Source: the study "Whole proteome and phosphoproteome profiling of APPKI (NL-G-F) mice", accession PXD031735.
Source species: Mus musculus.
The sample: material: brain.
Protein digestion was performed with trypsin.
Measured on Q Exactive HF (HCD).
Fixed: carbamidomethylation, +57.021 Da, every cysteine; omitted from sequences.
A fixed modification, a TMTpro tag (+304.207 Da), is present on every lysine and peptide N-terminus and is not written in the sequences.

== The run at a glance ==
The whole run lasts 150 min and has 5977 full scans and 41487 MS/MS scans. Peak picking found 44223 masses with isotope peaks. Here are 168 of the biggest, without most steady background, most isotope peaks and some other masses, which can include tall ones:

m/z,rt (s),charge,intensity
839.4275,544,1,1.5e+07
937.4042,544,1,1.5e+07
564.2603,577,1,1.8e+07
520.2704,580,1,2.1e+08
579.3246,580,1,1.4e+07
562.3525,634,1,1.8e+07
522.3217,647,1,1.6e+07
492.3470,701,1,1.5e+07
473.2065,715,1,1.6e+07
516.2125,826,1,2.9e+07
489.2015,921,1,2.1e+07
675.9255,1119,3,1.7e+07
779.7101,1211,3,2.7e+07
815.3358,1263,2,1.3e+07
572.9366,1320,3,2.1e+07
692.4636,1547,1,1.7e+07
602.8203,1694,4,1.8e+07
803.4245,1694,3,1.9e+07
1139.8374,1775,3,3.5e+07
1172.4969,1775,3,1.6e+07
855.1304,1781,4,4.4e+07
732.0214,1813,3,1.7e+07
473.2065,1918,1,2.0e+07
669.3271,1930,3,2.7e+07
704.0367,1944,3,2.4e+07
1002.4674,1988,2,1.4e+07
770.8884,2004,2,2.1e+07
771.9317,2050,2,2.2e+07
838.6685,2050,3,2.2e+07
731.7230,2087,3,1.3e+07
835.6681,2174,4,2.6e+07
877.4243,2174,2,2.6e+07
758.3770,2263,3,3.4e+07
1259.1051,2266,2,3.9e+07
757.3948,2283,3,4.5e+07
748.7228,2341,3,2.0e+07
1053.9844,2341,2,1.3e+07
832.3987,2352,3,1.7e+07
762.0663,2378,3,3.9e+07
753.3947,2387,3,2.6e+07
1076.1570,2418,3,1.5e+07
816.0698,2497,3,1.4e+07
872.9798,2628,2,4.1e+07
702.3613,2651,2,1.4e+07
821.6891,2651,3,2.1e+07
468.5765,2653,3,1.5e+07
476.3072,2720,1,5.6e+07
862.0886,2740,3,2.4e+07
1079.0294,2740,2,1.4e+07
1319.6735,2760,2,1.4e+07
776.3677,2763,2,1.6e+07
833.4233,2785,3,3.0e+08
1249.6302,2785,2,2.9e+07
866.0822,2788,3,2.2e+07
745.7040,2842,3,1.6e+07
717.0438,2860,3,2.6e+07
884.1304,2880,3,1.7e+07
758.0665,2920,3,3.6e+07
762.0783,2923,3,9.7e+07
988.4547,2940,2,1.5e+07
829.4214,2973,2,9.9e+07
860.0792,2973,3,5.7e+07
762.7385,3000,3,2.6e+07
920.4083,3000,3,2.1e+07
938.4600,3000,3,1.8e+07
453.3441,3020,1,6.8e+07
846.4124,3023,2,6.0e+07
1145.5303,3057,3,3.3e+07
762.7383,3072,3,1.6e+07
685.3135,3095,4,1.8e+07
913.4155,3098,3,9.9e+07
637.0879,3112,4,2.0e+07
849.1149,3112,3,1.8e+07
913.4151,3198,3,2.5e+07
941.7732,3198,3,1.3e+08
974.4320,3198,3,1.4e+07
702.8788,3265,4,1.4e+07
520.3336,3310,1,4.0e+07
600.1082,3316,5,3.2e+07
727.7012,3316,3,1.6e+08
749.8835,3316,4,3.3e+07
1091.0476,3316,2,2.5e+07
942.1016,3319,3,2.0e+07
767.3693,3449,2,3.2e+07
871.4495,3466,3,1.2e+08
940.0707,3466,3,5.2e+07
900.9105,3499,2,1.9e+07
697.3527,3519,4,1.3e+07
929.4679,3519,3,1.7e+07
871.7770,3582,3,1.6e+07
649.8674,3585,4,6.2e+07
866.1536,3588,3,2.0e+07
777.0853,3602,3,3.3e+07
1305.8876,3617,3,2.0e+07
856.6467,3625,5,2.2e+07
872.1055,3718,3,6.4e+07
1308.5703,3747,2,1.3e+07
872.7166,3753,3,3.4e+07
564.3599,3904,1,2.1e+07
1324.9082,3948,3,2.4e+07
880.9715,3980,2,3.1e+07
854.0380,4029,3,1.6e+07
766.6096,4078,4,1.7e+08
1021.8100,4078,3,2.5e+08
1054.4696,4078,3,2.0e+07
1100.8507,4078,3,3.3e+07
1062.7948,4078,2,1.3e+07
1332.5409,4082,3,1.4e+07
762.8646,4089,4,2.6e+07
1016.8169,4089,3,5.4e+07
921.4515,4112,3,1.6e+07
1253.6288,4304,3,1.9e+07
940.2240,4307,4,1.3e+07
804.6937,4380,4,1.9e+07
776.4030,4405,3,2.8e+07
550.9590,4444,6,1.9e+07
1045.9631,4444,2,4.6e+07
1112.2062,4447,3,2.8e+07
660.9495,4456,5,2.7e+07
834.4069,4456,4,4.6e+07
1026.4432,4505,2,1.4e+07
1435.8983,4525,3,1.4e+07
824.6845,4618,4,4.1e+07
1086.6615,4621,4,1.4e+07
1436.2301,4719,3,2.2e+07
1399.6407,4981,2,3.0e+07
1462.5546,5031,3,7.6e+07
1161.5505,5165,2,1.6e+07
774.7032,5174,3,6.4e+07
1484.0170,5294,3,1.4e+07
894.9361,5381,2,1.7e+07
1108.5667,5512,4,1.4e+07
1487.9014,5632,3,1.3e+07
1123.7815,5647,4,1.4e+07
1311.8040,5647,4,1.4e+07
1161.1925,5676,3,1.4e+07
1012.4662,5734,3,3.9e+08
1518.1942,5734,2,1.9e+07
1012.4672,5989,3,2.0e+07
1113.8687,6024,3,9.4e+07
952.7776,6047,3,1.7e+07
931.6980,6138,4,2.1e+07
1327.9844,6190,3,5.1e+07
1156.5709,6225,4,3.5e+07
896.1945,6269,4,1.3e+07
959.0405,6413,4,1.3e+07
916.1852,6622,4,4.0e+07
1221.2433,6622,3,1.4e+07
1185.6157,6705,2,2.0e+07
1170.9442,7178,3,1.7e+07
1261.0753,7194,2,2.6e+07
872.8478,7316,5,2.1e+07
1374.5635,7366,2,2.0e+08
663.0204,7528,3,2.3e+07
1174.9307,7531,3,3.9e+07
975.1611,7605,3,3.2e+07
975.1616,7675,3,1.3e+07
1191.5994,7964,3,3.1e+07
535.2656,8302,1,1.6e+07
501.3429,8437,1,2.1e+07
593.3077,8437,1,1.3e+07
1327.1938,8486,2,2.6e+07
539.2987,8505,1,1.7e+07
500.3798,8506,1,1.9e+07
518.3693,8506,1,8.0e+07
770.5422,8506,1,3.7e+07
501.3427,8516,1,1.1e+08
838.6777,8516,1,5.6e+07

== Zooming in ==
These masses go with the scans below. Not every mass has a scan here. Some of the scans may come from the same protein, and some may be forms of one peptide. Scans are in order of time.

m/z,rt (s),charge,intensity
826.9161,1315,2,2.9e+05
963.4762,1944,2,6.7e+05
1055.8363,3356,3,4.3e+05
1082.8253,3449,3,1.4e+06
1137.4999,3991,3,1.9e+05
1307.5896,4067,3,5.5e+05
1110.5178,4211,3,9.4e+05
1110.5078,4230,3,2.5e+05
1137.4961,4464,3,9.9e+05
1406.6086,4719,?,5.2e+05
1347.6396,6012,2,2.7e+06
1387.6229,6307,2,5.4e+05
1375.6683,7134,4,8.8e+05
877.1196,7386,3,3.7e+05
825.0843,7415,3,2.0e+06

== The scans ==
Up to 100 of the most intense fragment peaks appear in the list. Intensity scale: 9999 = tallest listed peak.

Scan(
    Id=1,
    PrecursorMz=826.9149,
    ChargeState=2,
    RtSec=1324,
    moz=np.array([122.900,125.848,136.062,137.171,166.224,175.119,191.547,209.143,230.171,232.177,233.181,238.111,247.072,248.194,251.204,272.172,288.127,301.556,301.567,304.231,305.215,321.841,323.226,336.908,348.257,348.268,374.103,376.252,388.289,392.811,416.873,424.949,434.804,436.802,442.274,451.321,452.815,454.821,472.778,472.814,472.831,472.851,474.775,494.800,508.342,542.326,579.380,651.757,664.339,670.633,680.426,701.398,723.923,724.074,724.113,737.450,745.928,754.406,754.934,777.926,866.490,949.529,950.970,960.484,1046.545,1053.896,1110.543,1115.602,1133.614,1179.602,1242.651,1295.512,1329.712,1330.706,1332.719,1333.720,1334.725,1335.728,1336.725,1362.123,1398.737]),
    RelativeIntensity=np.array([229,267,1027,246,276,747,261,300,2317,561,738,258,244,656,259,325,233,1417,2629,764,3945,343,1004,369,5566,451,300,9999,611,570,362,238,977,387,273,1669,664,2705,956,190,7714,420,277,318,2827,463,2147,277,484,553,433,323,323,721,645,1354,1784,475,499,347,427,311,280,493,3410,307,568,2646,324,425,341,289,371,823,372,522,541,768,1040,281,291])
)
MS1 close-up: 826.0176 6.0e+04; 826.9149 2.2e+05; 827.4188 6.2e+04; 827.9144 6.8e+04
Call: APS[+79.9663]M[+15.9949]EGTAGK [99%]
Protein: Disks large-associated protein 4 (Dlgap4, B1AZP2)
Assignments: 305.215 whole tag | 348.257 a1 | 376.252 b1 | 451.321 y1 | 508.342 y2 | 542.326 b3-H3PO4 | 579.380 y3 | 680.426 y4 | 737.450 y5 | 777.926 precursor-H3PO4++ | 866.490 y6 | 949.529 y7-CH4SO | 1179.602 y9-H3PO4

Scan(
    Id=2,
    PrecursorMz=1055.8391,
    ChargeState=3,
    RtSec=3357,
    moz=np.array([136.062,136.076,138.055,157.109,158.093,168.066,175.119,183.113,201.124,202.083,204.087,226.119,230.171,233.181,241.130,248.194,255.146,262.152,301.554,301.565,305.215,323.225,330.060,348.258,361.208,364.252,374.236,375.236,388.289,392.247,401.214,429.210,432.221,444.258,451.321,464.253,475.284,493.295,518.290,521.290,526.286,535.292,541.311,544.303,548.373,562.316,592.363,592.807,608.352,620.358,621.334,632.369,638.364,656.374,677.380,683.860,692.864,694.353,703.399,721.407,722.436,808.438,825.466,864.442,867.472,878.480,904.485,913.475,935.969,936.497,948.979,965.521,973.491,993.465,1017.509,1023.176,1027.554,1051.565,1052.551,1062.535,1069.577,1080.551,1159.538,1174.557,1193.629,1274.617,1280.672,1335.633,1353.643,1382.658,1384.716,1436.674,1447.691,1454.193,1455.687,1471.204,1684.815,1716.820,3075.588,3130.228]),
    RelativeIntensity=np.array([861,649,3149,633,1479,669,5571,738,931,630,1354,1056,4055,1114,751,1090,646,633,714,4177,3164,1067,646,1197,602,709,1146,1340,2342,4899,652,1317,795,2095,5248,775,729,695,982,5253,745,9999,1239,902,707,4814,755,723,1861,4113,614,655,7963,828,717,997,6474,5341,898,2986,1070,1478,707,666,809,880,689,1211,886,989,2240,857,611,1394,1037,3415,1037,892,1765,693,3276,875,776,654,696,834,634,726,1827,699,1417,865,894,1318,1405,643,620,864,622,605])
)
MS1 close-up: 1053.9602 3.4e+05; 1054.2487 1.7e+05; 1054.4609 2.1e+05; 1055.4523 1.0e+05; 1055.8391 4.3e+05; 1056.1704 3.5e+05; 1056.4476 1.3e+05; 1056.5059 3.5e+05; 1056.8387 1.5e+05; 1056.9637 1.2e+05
Call: SEVTSQSGLSNSSDSLDSSTRPPS[+79.9663]VTR [95%]
Protein: Disks large-associated protein 4 (Dlgap4, B1AZP2)
Assignments: 157.109 y1-H2O | 158.093 y1-NH3 | 175.119 y1 | 183.113 internal VT-H2O | 201.124 internal VT | 202.083 internal SN | 305.215 whole tag | 364.252 a1 | 375.236 y3 | 392.247 b1 | 432.221 internal SSTR | 444.258 y4-H3PO4 | 493.295 a2 | 521.290 b2 | 535.292 y10-H3PO4++ | 541.311 y5-H3PO4 | 592.363 a3 | 592.807 y11-H3PO4++ | 620.358 b3 | 638.364 y6-H3PO4 | 692.864 y13-H3PO4++ | 703.399 b4-H2O | 721.407 b4 | 808.438 b5 | 936.497 b6 | 1023.176 precursor-H3PO4+++ | 1052.551 a8 | 1062.535 b8-H2O | 1069.577 y10-H3PO4 | 1080.551 b8 | 1193.629 b9 | 1280.672 b10 | 1384.716 y13-H3PO4 | 1436.674 b25-H2O++

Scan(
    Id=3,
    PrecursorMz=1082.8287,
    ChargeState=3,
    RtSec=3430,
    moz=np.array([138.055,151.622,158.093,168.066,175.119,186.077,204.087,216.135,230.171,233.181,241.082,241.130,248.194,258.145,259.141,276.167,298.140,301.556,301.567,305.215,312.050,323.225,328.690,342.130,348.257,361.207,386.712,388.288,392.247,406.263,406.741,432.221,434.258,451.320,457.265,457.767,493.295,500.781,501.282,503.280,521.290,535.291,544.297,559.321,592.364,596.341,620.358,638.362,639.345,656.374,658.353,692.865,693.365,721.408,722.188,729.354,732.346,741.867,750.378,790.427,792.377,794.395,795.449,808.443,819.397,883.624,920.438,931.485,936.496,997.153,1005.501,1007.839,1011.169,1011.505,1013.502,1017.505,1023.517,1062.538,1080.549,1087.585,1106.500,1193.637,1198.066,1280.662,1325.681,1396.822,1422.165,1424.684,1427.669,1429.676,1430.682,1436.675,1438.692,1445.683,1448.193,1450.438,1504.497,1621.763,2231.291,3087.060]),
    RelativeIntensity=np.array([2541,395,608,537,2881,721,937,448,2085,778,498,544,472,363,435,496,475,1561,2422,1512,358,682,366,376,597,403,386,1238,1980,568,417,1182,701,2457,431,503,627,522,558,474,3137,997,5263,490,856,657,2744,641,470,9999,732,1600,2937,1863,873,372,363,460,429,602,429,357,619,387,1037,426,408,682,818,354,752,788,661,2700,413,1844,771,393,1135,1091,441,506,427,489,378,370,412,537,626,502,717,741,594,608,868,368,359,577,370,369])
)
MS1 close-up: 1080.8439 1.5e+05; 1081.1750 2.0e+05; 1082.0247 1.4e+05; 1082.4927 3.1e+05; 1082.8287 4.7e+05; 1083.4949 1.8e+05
Call: SEVTSQSGLSNSS[+79.9663]DS[+79.9663]LDSSTRPPSVTR isolated at M+1 [55%]; else SEVTSQSGLSNS[+79.9663]SDS[+79.9663]LDSSTRPPSVTR isolated at M+1 [35%]; else SEVTSQSGLS[+79.9663]NSSDS[+79.9663]LDSSTRPPSVTR isolated at M+1 [5%]
Protein: Disks large-associated protein 4 (Dlgap4, B1AZP2)
Assignments, assuming the first: 158.093 y1-NH3 | 175.119 y1 | 258.145 internal SGL | 259.141 y2-NH3 | 276.167 y2 | 305.215 whole tag | 328.690 y6++ | 392.247 b1 | 406.741 y7++ | 432.221 internal SSTR | 457.265 y8++ | 457.767 y8++ isotope | 493.295 a2 | 500.781 y9++ | 501.282 y9++ isotope | 503.280 b2-H2O | 521.290 b2 | 535.291 y10-H2O++ | 544.297 y10++ | 559.321 y5 | 592.364 a3 | 620.358 b3 | 638.362 y6-H2O | 639.345 y6-NH3 | 656.374 y6 | 658.353 y12++ | 692.865 y13-H3PO4++ | 693.365 y13-H3PO4++ isotope | 721.408 b4 | 750.378 y14-H3PO4++ | 790.427 b5-H2O | 795.449 y7-NH3 | 808.443 b5 | 936.496 b6 | 1062.538 b8-H2O | 1080.549 b8 | 1087.585 y10 | 1106.500 y21-H3PO4++ | 1193.637 b9 | 1280.662 b10 | 1436.675 b25-H3PO4++

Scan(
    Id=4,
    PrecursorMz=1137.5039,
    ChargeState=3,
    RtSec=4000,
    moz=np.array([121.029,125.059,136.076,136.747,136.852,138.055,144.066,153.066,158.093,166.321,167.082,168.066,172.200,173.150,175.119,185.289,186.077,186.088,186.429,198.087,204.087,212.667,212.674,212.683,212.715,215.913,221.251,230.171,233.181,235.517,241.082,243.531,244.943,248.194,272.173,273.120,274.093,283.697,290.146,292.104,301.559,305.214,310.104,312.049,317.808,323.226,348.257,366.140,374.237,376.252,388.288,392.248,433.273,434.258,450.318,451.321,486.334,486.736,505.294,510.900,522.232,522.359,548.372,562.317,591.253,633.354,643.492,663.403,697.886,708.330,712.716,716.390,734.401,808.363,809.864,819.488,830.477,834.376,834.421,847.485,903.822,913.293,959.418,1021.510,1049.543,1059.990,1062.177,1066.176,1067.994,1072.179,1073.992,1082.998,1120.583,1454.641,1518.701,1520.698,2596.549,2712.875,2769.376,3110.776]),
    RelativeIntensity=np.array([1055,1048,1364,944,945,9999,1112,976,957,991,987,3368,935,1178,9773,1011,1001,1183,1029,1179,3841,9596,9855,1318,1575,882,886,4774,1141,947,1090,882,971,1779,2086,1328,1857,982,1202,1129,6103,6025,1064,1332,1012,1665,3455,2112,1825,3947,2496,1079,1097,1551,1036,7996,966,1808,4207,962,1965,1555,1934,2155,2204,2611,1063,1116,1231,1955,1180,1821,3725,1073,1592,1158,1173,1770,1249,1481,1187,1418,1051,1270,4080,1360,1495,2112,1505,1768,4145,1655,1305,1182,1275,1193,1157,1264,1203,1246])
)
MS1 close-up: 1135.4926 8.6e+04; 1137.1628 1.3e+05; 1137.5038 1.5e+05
Call: AEGATLS[+79.9663]NATGAVESTSQAGDRGSVSS[+79.9663]YDR isolated at M+2 [60%]; else AEGATLS[+79.9663]NATGAVESTSQAGDRGSVS[+79.9663]SYDR isolated at M+2 [10%]; else AEGATLSNATGAVESTSQAGDRGS[+79.9663]VSS[+79.9663]YDR isolated at M+2 [5%]
Protein: Protein kinase C and casein kinase substrate in neurons protein 1 (Pacsin1, Q61644), if the peptide is right
Assignments, assuming the first: 136.076 Y immonium | 158.093 y1-NH3 | 175.119 y1 | 273.120 y2-NH3 | 290.146 y2 | 305.214 whole tag | 348.257 a1 | 376.252 b1 | 505.294 b2 | 522.232 y4-H3PO4 | 562.317 b3 | 633.354 b4 | 708.330 y6-H3PO4 | 716.390 b5-H2O | 734.401 b5 | 819.488 a6 | 847.485 b6

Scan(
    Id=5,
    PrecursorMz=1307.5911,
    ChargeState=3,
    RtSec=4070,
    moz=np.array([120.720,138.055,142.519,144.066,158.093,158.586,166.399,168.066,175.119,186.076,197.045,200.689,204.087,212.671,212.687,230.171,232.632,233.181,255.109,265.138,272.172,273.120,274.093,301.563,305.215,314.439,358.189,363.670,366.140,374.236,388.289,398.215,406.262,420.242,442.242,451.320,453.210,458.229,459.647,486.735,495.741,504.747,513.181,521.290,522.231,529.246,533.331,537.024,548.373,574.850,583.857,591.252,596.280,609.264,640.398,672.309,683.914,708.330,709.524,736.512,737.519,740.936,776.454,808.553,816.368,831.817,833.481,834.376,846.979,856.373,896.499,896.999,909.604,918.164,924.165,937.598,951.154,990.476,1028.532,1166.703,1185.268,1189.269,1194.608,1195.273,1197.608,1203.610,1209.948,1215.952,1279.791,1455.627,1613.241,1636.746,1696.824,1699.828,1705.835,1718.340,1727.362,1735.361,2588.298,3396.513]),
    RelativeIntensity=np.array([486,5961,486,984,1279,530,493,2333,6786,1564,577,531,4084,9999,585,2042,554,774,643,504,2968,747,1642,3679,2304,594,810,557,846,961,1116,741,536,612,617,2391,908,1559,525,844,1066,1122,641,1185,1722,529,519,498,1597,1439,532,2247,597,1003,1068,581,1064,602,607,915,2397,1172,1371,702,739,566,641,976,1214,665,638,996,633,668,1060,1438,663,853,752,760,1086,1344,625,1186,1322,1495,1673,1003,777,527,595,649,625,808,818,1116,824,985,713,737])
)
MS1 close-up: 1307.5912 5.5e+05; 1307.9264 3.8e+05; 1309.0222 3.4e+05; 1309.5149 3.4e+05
Call: KAEGATLSNATGAVES[+79.9663]TS[+79.9663]QAGDRGSVSS[+79.9663]YDR [20%]; else KAEGATLSNAT[+79.9663]GAVESTS[+79.9663]QAGDRGSVSS[+79.9663]YDR [15%]; else KAEGATLSNATGAVEST[+79.9663]S[+79.9663]QAGDRGSVSS[+79.9663]YDR [15%]; else KAEGATLSNAT[+79.9663]GAVES[+79.9663]TSQAGDRGSVSS[+79.9663]YDR [15%]
Protein: Protein kinase C and casein kinase substrate in neurons protein 1 (Pacsin1, Q61644), if the peptide is right
Assignments, assuming the first: 158.093 y1-NH3 | 175.119 y1 | 273.120 y2-NH3 | 305.215 whole tag | 453.210 y3 | 504.747 y9-H3PO4++ | 522.231 y4-H3PO4 | 533.331 b5++ | 574.850 b6-H2O++ | 583.857 b6++ | 609.264 y5-H3PO4 | 640.398 b7++ | 683.914 b8++ | 708.330 y6-H3PO4 | 709.524 a1 | 737.519 b1 | 740.936 b9++ | 776.454 b10++ | 808.553 b2 | 846.979 b12-NH3++ | 909.604 a3 | 937.598 b3 | 1166.703 b6 | 1279.791 b7

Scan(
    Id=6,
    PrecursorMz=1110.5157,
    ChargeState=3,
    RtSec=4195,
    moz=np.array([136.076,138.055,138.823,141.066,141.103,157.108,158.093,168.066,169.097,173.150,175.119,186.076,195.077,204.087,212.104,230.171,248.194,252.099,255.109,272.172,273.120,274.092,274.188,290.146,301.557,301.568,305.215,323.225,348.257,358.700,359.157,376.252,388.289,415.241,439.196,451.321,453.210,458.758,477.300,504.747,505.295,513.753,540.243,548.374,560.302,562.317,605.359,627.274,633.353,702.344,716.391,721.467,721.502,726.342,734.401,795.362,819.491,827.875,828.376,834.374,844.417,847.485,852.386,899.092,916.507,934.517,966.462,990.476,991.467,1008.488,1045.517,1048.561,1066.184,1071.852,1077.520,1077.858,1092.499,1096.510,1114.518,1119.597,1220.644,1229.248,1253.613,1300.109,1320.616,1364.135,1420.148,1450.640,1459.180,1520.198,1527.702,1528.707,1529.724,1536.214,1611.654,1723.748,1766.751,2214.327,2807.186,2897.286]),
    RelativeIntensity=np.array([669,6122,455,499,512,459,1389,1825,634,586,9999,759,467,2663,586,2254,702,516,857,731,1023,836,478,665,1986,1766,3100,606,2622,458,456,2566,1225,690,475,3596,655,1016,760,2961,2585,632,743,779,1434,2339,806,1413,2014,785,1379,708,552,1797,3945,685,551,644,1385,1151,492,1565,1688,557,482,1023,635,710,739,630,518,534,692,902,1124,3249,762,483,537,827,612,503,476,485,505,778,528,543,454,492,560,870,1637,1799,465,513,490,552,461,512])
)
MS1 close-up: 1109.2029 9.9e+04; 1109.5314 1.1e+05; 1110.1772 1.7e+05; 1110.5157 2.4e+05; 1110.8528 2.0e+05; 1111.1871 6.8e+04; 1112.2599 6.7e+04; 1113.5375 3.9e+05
Call: AEGATLSNATGAVESTSQAGDRGS[+79.9663]VSSYDR isolated at M+1 [98%]
Protein: Protein kinase C and casein kinase substrate in neurons protein 1 (Pacsin1, Q61644)
Assignments: 136.076 Y immonium | 157.108 y1-H2O | 158.093 y1-NH3 | 175.119 y1 | 273.120 y2-NH3 | 290.146 y2 | 305.215 whole tag | 348.257 a1 | 359.157 internal EGAT | 376.252 b1 | 453.210 y3 | 477.300 a2 | 504.747 y9-H3PO4++ | 505.295 b2 | 540.243 y4 | 562.317 b3 | 605.359 a4 | 627.274 y5 | 633.353 b4 | 716.391 b5-H2O | 726.342 y6 | 734.401 b5 | 795.362 y7-H3PO4 | 819.491 a6 | 827.875 y16-H3PO4++ | 828.376 y16-H3PO4++ isotope | 847.485 b6 | 852.386 y8-H3PO4 | 916.507 b7-H2O | 934.517 b7 | 1008.488 y9-H3PO4 | 1048.561 b8 | 1077.520 precursor-H3PO4+++ | 1077.858 precursor-H3PO4+++ isotope | 1119.597 b9 | 1220.644 b10 | 1520.198 b28++

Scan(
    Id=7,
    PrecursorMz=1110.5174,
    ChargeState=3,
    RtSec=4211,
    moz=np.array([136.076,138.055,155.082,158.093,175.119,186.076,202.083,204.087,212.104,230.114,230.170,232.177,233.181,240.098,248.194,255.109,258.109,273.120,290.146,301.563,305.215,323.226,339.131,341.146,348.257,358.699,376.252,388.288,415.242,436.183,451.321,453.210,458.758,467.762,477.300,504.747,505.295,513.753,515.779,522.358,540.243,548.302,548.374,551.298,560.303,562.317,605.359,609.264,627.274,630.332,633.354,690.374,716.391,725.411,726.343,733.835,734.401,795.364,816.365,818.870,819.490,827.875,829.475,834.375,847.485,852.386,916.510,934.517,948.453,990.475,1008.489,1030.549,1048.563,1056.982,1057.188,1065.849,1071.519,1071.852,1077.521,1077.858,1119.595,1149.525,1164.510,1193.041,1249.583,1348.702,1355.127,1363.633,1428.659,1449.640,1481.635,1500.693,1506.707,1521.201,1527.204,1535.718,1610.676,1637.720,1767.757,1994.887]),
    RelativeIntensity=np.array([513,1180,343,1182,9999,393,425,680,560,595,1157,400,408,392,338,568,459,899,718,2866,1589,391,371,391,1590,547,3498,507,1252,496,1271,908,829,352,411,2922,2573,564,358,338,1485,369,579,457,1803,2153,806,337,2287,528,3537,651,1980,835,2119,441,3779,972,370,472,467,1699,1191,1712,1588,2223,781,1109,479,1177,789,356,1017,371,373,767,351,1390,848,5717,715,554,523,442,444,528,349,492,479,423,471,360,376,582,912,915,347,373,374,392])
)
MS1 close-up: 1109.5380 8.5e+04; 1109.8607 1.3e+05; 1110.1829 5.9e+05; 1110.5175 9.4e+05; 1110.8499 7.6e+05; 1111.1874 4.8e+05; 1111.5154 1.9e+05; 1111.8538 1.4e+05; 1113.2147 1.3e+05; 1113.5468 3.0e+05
Call: AEGATLSNATGAVESTSQAGDRGS[+79.9663]VSSYDR isolated at M+1 [99%]
Protein: Protein kinase C and casein kinase substrate in neurons protein 1 (Pacsin1, Q61644)
Assignments: 136.076 Y immonium | 158.093 y1-NH3 | 175.119 y1 | 202.083 internal SN | 212.104 internal GAT-H2O | 230.114 internal GAT | 240.098 internal EGA-H2O | 258.109 internal EGA | 273.120 y2-NH3 | 290.146 y2 | 305.215 whole tag | 348.257 a1 | 376.252 b1 | 436.183 y3-NH3 | 453.210 y3 | 477.300 a2 | 504.747 y9-H3PO4++ | 505.295 b2 | 540.243 y4 | 562.317 b3 | 605.359 a4 | 609.264 y5-H2O | 627.274 y5 | 633.354 b4 | 716.391 b5-H2O | 726.343 y6 | 733.835 y14-H3PO4++ | 734.401 b5 | 795.364 y7-H3PO4 | 819.490 a6 | 827.875 y16-H3PO4++ | 829.475 b6-H2O | 847.485 b6 | 852.386 y8-H3PO4 | 916.510 b7-H2O | 934.517 b7 | 1008.489 y9-H3PO4 | 1030.549 b8-H2O | 1048.563 b8 | 1077.521 precursor-H3PO4+++ | 1077.858 precursor-H3PO4+++ isotope | 1119.595 b9 | 1348.702 b12 | 1363.633 y28-H3PO4++

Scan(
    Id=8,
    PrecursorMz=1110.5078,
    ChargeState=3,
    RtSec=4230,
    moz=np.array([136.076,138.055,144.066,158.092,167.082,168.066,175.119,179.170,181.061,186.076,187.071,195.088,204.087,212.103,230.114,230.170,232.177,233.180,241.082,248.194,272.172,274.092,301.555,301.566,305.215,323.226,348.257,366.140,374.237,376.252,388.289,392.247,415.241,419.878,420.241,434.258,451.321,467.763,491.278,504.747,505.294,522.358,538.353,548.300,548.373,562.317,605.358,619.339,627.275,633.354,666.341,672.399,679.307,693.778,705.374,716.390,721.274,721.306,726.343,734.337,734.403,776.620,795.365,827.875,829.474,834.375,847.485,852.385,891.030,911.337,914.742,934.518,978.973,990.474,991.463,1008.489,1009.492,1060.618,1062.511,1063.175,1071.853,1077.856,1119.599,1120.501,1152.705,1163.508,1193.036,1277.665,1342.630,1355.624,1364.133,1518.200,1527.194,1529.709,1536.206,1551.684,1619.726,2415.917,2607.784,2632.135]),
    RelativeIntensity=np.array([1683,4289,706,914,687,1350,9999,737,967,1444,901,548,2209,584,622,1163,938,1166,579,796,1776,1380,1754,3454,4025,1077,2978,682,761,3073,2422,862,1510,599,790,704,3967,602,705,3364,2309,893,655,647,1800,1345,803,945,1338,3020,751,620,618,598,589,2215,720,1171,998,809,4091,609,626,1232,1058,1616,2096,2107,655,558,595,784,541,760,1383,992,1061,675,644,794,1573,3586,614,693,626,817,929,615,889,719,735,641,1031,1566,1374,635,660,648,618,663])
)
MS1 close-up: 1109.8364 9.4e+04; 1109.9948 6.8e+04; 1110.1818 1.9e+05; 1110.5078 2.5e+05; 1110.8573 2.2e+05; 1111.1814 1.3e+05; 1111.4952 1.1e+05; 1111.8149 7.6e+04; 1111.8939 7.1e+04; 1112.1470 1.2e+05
Call: AEGATLSNATGAVESTSQAGDRGS[+79.9663]VSSYDR isolated at M+1 [90%]
Protein: Protein kinase C and casein kinase substrate in neurons protein 1 (Pacsin1, Q61644)
Assignments: 136.076 Y immonium | 158.092 y1-NH3 | 175.119 y1 | 212.103 internal GAT-H2O | 230.114 internal GAT | 305.215 whole tag | 348.257 a1 | 376.252 b1 | 504.747 y9-H3PO4++ | 505.294 b2 | 562.317 b3 | 605.358 a4 | 627.275 y5 | 633.354 b4 | 716.390 b5-H2O | 726.343 y6 | 734.403 b5 | 795.365 y7-H3PO4 | 827.875 y16-H3PO4++ | 829.474 b6-H2O | 847.485 b6 | 852.385 y8-H3PO4 | 934.518 b7 | 1008.489 y9-H3PO4 | 1009.492 y9-H3PO4 isotope | 1119.599 b9 | 1277.665 b11 | 1342.630 b25-H2O++

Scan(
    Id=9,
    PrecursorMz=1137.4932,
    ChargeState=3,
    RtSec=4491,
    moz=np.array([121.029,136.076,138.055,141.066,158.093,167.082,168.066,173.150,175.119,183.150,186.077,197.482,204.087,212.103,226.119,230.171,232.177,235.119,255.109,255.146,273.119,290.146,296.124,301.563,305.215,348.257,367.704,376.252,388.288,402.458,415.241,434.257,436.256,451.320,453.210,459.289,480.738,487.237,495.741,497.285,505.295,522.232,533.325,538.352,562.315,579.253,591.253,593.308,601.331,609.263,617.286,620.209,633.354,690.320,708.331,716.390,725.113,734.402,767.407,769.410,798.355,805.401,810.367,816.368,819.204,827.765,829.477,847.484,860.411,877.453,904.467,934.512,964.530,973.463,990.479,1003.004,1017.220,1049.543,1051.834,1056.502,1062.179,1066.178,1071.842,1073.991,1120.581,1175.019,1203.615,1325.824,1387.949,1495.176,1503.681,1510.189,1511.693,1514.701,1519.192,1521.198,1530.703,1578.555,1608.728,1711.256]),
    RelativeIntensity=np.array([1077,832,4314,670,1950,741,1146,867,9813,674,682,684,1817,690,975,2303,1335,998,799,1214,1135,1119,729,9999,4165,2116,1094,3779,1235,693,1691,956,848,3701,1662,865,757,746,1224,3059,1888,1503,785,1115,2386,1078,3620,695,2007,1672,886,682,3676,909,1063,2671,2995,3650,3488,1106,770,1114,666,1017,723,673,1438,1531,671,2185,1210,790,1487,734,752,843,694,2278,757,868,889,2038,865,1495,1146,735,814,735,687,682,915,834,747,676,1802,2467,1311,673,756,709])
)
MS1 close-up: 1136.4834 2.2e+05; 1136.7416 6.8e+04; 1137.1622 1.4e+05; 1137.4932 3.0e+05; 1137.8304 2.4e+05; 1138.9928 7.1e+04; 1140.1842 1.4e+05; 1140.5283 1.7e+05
Call: AEGATLSN[+0.9840]ATGAVESTSQAGDRGS[+79.9663]VSS[+79.9663]YDR isolated at M+1 [90%]
Protein: Protein kinase C and casein kinase substrate in neurons protein 1 (Pacsin1, Q61644)
Assignments: 136.076 Y immonium | 158.093 y1-NH3 | 175.119 y1 | 273.119 y2-NH3 | 290.146 y2 | 305.215 whole tag | 348.257 a1 | 376.252 b1 | 453.210 y3 | 505.295 b2 | 522.232 y4-H3PO4 | 562.315 b3 | 609.263 y5-H3PO4 | 620.209 y4 | 633.354 b4 | 708.331 y6-H3PO4 | 716.390 b5-H2O | 734.402 b5 | 829.477 b6-H2O | 847.484 b6 | 934.512 b7 | 1049.543 b8 | 1120.581 b9 | 1203.615 b10-H2O | 1511.693 b28-H3PO4++

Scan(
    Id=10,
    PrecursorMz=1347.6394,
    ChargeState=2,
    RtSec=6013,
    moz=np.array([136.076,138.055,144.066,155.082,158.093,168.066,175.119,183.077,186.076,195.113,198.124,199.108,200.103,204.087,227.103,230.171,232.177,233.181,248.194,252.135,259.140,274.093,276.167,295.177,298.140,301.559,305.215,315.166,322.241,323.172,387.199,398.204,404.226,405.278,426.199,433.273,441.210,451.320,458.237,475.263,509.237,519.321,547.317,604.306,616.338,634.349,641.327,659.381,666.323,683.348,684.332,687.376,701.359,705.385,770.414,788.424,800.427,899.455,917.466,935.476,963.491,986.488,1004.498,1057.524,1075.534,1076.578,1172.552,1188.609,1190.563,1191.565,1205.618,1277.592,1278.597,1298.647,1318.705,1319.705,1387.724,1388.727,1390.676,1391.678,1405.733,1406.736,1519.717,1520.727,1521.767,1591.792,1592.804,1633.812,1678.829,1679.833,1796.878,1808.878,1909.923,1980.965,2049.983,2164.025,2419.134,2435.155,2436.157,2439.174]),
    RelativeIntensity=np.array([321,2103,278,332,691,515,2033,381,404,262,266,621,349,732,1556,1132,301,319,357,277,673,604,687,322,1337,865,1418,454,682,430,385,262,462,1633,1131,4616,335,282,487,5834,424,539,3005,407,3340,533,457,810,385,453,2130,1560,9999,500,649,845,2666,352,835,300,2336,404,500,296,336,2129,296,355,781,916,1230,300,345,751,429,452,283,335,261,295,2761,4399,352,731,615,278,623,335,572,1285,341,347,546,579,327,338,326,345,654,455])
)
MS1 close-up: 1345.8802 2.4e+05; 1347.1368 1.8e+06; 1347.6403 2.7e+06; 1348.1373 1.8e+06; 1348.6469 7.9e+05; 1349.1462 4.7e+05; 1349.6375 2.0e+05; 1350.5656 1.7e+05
Call: QNSAT[+79.9663]ESADSIEIYVPEAQTR isolated at M+1 [75%]; else QNSATES[+79.9663]ADSIEIYVPEAQTR isolated at M+1 [25%]
Protein: Disks large-associated protein 4 (Dlgap4, B1AZP2)
Assignments, assuming the first: 136.076 Y immonium | 158.093 y1-NH3 | 175.119 y1 | 199.108 internal PE-CO | 200.103 internal AQ | 227.103 internal PE | 259.140 y2-NH3 | 276.167 y2 | 298.140 internal PEA | 305.215 whole tag | 387.199 y3-NH3 | 404.226 y3 | 405.278 a1 | 426.199 internal PEAQ | 433.273 b1 | 458.237 y4-NH3 | 475.263 y4 | 519.321 a2 | 547.317 b2 | 604.306 y5 | 616.338 b3-H2O | 634.349 b3 | 683.348 y6-H2O | 684.332 y6-NH3 | 687.376 b4-H2O | 701.359 y6 | 705.385 b4 | 788.424 b5-H3PO4 | 800.427 y7 | 917.466 b6-H3PO4 | 963.491 y8 | 1004.498 b7-H3PO4 | 1075.534 b8-H3PO4 | 1076.578 y9 | 1190.563 b9-H3PO4 | 1191.565 b9-H3PO4 isotope | 1205.618 y10 | 1277.592 b10-H3PO4 | 1278.597 b10-H3PO4 isotope | 1318.705 y11 | 1319.705 y11 isotope | 1387.724 y12-H2O | 1388.727 y12-H2O isotope | 1390.676 b11-H3PO4 | 1391.678 b11-H3PO4 isotope | 1405.733 y12 | 1406.736 y12 isotope | 1519.717 b12-H3PO4 | 1520.727 b12-H3PO4 isotope | 1591.792 y14 | 1592.804 y14 isotope | 1678.829 y15 | 1679.833 y15 isotope

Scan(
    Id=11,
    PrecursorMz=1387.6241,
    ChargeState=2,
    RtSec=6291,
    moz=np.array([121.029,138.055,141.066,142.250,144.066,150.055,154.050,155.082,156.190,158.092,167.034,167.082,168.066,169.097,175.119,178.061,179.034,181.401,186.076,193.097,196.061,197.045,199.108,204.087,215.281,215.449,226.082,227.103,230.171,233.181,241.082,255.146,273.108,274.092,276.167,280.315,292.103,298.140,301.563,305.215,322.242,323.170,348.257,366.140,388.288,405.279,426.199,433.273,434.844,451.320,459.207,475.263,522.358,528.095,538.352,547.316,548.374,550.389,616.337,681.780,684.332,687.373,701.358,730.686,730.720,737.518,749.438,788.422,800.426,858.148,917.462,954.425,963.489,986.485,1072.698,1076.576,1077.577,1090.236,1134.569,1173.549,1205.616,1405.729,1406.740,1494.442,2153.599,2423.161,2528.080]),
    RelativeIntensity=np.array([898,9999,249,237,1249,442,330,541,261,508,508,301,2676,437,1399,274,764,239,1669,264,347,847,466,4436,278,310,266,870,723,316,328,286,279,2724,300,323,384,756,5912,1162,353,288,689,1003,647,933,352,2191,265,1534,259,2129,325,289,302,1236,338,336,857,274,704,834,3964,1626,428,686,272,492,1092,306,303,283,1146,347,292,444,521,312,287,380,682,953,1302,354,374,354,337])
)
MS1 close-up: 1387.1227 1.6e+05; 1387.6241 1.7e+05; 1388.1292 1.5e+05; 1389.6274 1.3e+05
Call: QNS[+79.9663]ATES[+79.9663]ADSIEIYVPEAQTR isolated at M+1 [85%]; else QNSAT[+79.9663]ES[+79.9663]ADSIEIYVPEAQTR isolated at M+1 [10%]
Protein: Disks large-associated protein 4 (Dlgap4, B1AZP2)
Assignments, assuming the first: 158.092 y1-NH3 | 175.119 y1 | 276.167 y2 | 298.140 internal PEA | 305.215 whole tag | 405.279 a1 | 426.199 internal PEAQ | 433.273 b1 | 475.263 y4 | 547.316 b2 | 616.337 b3-H3PO4 | 684.332 y6-NH3 | 687.373 b4-H3PO4 | 701.358 y6 | 788.422 b5-H3PO4 | 800.426 y7 | 917.462 b6-H3PO4 | 963.489 y8 | 1076.576 y9 | 1077.577 y9 isotope | 1205.616 y10 | 1405.729 y12 | 1406.740 y12 isotope

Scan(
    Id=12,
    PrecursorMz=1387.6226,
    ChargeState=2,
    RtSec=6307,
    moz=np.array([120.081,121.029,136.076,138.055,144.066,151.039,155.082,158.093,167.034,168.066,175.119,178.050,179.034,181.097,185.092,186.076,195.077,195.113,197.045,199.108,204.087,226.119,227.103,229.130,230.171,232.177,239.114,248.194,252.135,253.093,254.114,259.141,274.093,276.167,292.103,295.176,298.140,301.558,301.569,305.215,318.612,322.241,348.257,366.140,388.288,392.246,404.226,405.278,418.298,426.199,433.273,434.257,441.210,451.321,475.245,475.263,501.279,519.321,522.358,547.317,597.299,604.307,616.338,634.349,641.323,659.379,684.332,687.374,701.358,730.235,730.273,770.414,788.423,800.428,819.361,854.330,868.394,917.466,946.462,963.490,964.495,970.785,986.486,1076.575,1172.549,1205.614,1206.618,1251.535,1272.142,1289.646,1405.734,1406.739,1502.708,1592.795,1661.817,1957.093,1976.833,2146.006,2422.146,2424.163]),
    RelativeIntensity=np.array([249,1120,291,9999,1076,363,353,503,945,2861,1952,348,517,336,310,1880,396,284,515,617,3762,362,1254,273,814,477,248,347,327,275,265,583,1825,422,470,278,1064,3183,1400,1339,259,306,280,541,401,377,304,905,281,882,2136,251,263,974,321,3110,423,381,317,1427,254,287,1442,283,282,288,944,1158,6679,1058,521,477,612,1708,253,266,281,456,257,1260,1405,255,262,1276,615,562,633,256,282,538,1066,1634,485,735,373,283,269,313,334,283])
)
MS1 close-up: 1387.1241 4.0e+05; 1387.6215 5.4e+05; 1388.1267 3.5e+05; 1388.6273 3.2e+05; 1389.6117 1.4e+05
Call: QNS[+79.9663]ATES[+79.9663]ADSIEIYVPEAQTR isolated at M+1 [65%]; else QNSAT[+79.9663]ES[+79.9663]ADSIEIYVPEAQTR isolated at M+1 [30%]
Protein: Disks large-associated protein 4 (Dlgap4, B1AZP2)
Assignments, assuming the first: 136.076 Y immonium | 158.093 y1-NH3 | 175.119 y1 | 259.141 y2-NH3 | 276.167 y2 | 298.140 internal PEA | 305.215 whole tag | 404.226 y3 | 405.278 a1 | 426.199 internal PEAQ | 433.273 b1 | 475.263 y4 | 519.321 a2 | 547.317 b2 | 604.307 y5 | 616.338 b3-H3PO4 | 684.332 y6-NH3 | 687.374 b4-H3PO4 | 701.358 y6 | 788.423 b5-H3PO4 | 800.428 y7 | 868.394 b5-H2O | 917.466 b6-H3PO4 | 946.462 y8-NH3 | 963.490 y8 | 964.495 y8 isotope | 1076.575 y9 | 1205.614 y10 | 1206.618 y10 isotope | 1405.734 y12 | 1406.739 y12 isotope

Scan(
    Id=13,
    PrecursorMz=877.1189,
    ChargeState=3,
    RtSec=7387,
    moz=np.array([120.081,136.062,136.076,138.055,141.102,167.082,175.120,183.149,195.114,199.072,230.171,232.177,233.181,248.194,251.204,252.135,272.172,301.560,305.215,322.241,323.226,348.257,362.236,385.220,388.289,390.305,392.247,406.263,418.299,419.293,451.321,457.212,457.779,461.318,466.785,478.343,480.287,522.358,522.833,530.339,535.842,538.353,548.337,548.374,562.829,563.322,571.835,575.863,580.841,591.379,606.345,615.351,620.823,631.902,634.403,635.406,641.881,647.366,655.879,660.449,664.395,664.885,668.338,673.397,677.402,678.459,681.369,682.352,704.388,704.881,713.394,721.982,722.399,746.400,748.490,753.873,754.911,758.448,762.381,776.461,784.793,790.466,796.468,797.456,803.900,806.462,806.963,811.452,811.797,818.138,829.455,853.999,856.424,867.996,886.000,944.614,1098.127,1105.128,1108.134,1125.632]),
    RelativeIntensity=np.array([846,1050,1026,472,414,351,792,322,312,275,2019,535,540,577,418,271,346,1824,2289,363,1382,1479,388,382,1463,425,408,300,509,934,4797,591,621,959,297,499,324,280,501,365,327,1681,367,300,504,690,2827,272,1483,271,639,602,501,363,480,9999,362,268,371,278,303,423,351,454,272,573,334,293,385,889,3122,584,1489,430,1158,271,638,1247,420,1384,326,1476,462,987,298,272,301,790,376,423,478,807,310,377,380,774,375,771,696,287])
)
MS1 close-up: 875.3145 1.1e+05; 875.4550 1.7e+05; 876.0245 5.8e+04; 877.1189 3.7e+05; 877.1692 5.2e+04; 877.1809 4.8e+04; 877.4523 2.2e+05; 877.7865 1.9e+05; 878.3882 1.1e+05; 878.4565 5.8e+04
Call: RS[+79.9663]LDRLDS[+79.9663]VDM[+15.9949]LLPSK [99%]
Protein: Disks large-associated protein 4 (Dlgap4, B1AZP2)
Assignments: 305.215 whole tag | 385.220 internal LDR | 451.321 y1 | 457.779 b5-H3PO4++ | 461.318 b1 | 530.339 b2-H3PO4 | 538.353 y2 | 571.835 b7-H3PO4++ | 620.823 b7++ | 635.406 y3 | 748.490 y4 | 758.448 b4-H3PO4 | 762.381 b10-H3PO4++ | 856.424 b4 | 944.614 y6-CH4SO

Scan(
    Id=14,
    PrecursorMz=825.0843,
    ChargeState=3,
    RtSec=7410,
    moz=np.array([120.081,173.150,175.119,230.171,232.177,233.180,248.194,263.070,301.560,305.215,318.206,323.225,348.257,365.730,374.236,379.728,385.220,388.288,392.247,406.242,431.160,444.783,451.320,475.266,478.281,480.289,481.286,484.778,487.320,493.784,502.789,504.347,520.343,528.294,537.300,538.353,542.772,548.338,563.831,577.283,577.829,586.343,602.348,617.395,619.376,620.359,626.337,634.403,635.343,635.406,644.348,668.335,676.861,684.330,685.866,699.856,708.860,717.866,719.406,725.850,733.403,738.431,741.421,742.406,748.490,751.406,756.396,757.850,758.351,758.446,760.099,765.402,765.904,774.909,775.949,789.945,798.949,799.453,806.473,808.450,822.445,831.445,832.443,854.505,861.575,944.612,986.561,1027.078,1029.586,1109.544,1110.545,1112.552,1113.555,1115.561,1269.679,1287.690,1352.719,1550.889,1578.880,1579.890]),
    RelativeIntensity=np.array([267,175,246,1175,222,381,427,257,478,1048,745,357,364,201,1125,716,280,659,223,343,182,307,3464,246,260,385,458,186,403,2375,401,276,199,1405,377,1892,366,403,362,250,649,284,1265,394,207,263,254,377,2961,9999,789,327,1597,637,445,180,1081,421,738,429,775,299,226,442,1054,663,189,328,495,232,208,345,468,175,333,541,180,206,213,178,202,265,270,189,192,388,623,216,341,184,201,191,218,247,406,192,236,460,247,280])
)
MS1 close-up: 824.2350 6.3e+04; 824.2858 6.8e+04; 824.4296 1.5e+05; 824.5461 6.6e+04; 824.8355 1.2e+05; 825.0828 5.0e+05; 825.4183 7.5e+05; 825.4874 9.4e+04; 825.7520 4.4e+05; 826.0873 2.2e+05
Against scan 13, this peptide measures about 156.10 Da lighter. Shared peaks include scan 13's y1, y2, y3 and y4. Shifted by that mass, divided by the ion's charge: scan 13's b7++ to 542.772 (b6++ here).
Call: S[+79.9663]LDRLDS[+79.9663]VDM[+15.9949]LLPSK [99%]
Protein: Disks large-associated protein 4 (Dlgap4, B1AZP2)
Assignments: 263.070 internal DM[+15.9949] | 305.215 whole tag | 318.206 y3++ | 379.728 b4-H3PO4++ | 385.220 internal LDR | 451.320 y1 | 487.320 b2-H3PO4 | 493.784 b6-H3PO4++ | 520.343 y2-H2O | 538.353 y2 | 542.772 b6++ | 577.283 b7-H3PO4++ | 602.348 b3-H3PO4 | 617.395 y3-H2O | 635.406 y3 | 684.330 b9-H3PO4++ | 748.490 y4 | 757.850 b10-H3PO4++ | 758.351 b10-H3PO4++ isotope | 758.446 b4-H3PO4 | 861.575 y5 | 944.612 y6-CH4SO | 986.561 b6-H3PO4

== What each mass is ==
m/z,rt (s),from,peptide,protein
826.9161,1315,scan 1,APS[+79.9663]M[+15.9949]EGTAGK,Dlgap4
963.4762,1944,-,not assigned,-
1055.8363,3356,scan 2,SEVTSQSGLSNSSDSLDSSTRPPS[+79.9663]VTR,Dlgap4
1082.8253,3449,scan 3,SEVTSQSGLSNSS[+79.9663]DS[+79.9663]LDSSTRPPSVTR isolated at M+1 (site uncertain),Dlgap4
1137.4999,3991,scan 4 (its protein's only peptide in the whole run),AEGATLS[+79.9663]NATGAVESTSQAGDRGSVSS[+79.9663]YDR isolated at M+2 (uncertain),"Pacsin1, if the peptide is right (rests on one peptide)"
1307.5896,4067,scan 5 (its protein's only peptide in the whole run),KAEGATLSNATGAVES[+79.9663]TS[+79.9663]QAGDRGSVSS[+79.9663]YDR (only a guess),"Pacsin1, if the peptide is right (rests on one peptide)"
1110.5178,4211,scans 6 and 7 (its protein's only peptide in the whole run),AEGATLSNATGAVESTSQAGDRGS[+79.9663]VSSYDR isolated at M+1,Pacsin1 (rests on one peptide)
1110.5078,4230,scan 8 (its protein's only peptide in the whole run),AEGATLSNATGAVESTSQAGDRGS[+79.9663]VSSYDR isolated at M+1,Pacsin1 (rests on one peptide)
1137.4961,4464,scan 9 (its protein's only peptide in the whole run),AEGATLSN[+0.9840]ATGAVESTSQAGDRGS[+79.9663]VSS[+79.9663]YDR isolated at M+1,Pacsin1 (rests on one peptide)
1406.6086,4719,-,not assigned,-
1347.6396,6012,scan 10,QNSAT[+79.9663]ESADSIEIYVPEAQTR isolated at M+1 (site uncertain),Dlgap4
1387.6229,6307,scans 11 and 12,QNS[+79.9663]ATES[+79.9663]ADSIEIYVPEAQTR isolated at M+1 (site uncertain),Dlgap4
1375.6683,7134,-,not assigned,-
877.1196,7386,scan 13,RS[+79.9663]LDRLDS[+79.9663]VDM[+15.9949]LLPSK,Dlgap4
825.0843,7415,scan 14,S[+79.9663]LDRLDS[+79.9663]VDM[+15.9949]LLPSK,Dlgap4

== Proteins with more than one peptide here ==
- Scans 1, 2, 3, 10, 11, 12, 13 and 14: 5 peptides of Disks large-associated protein 4 (Dlgap4, B1AZP2). These scans cover residues 154-163, 414-429, 597-623 and 971-991 of its 992 residues.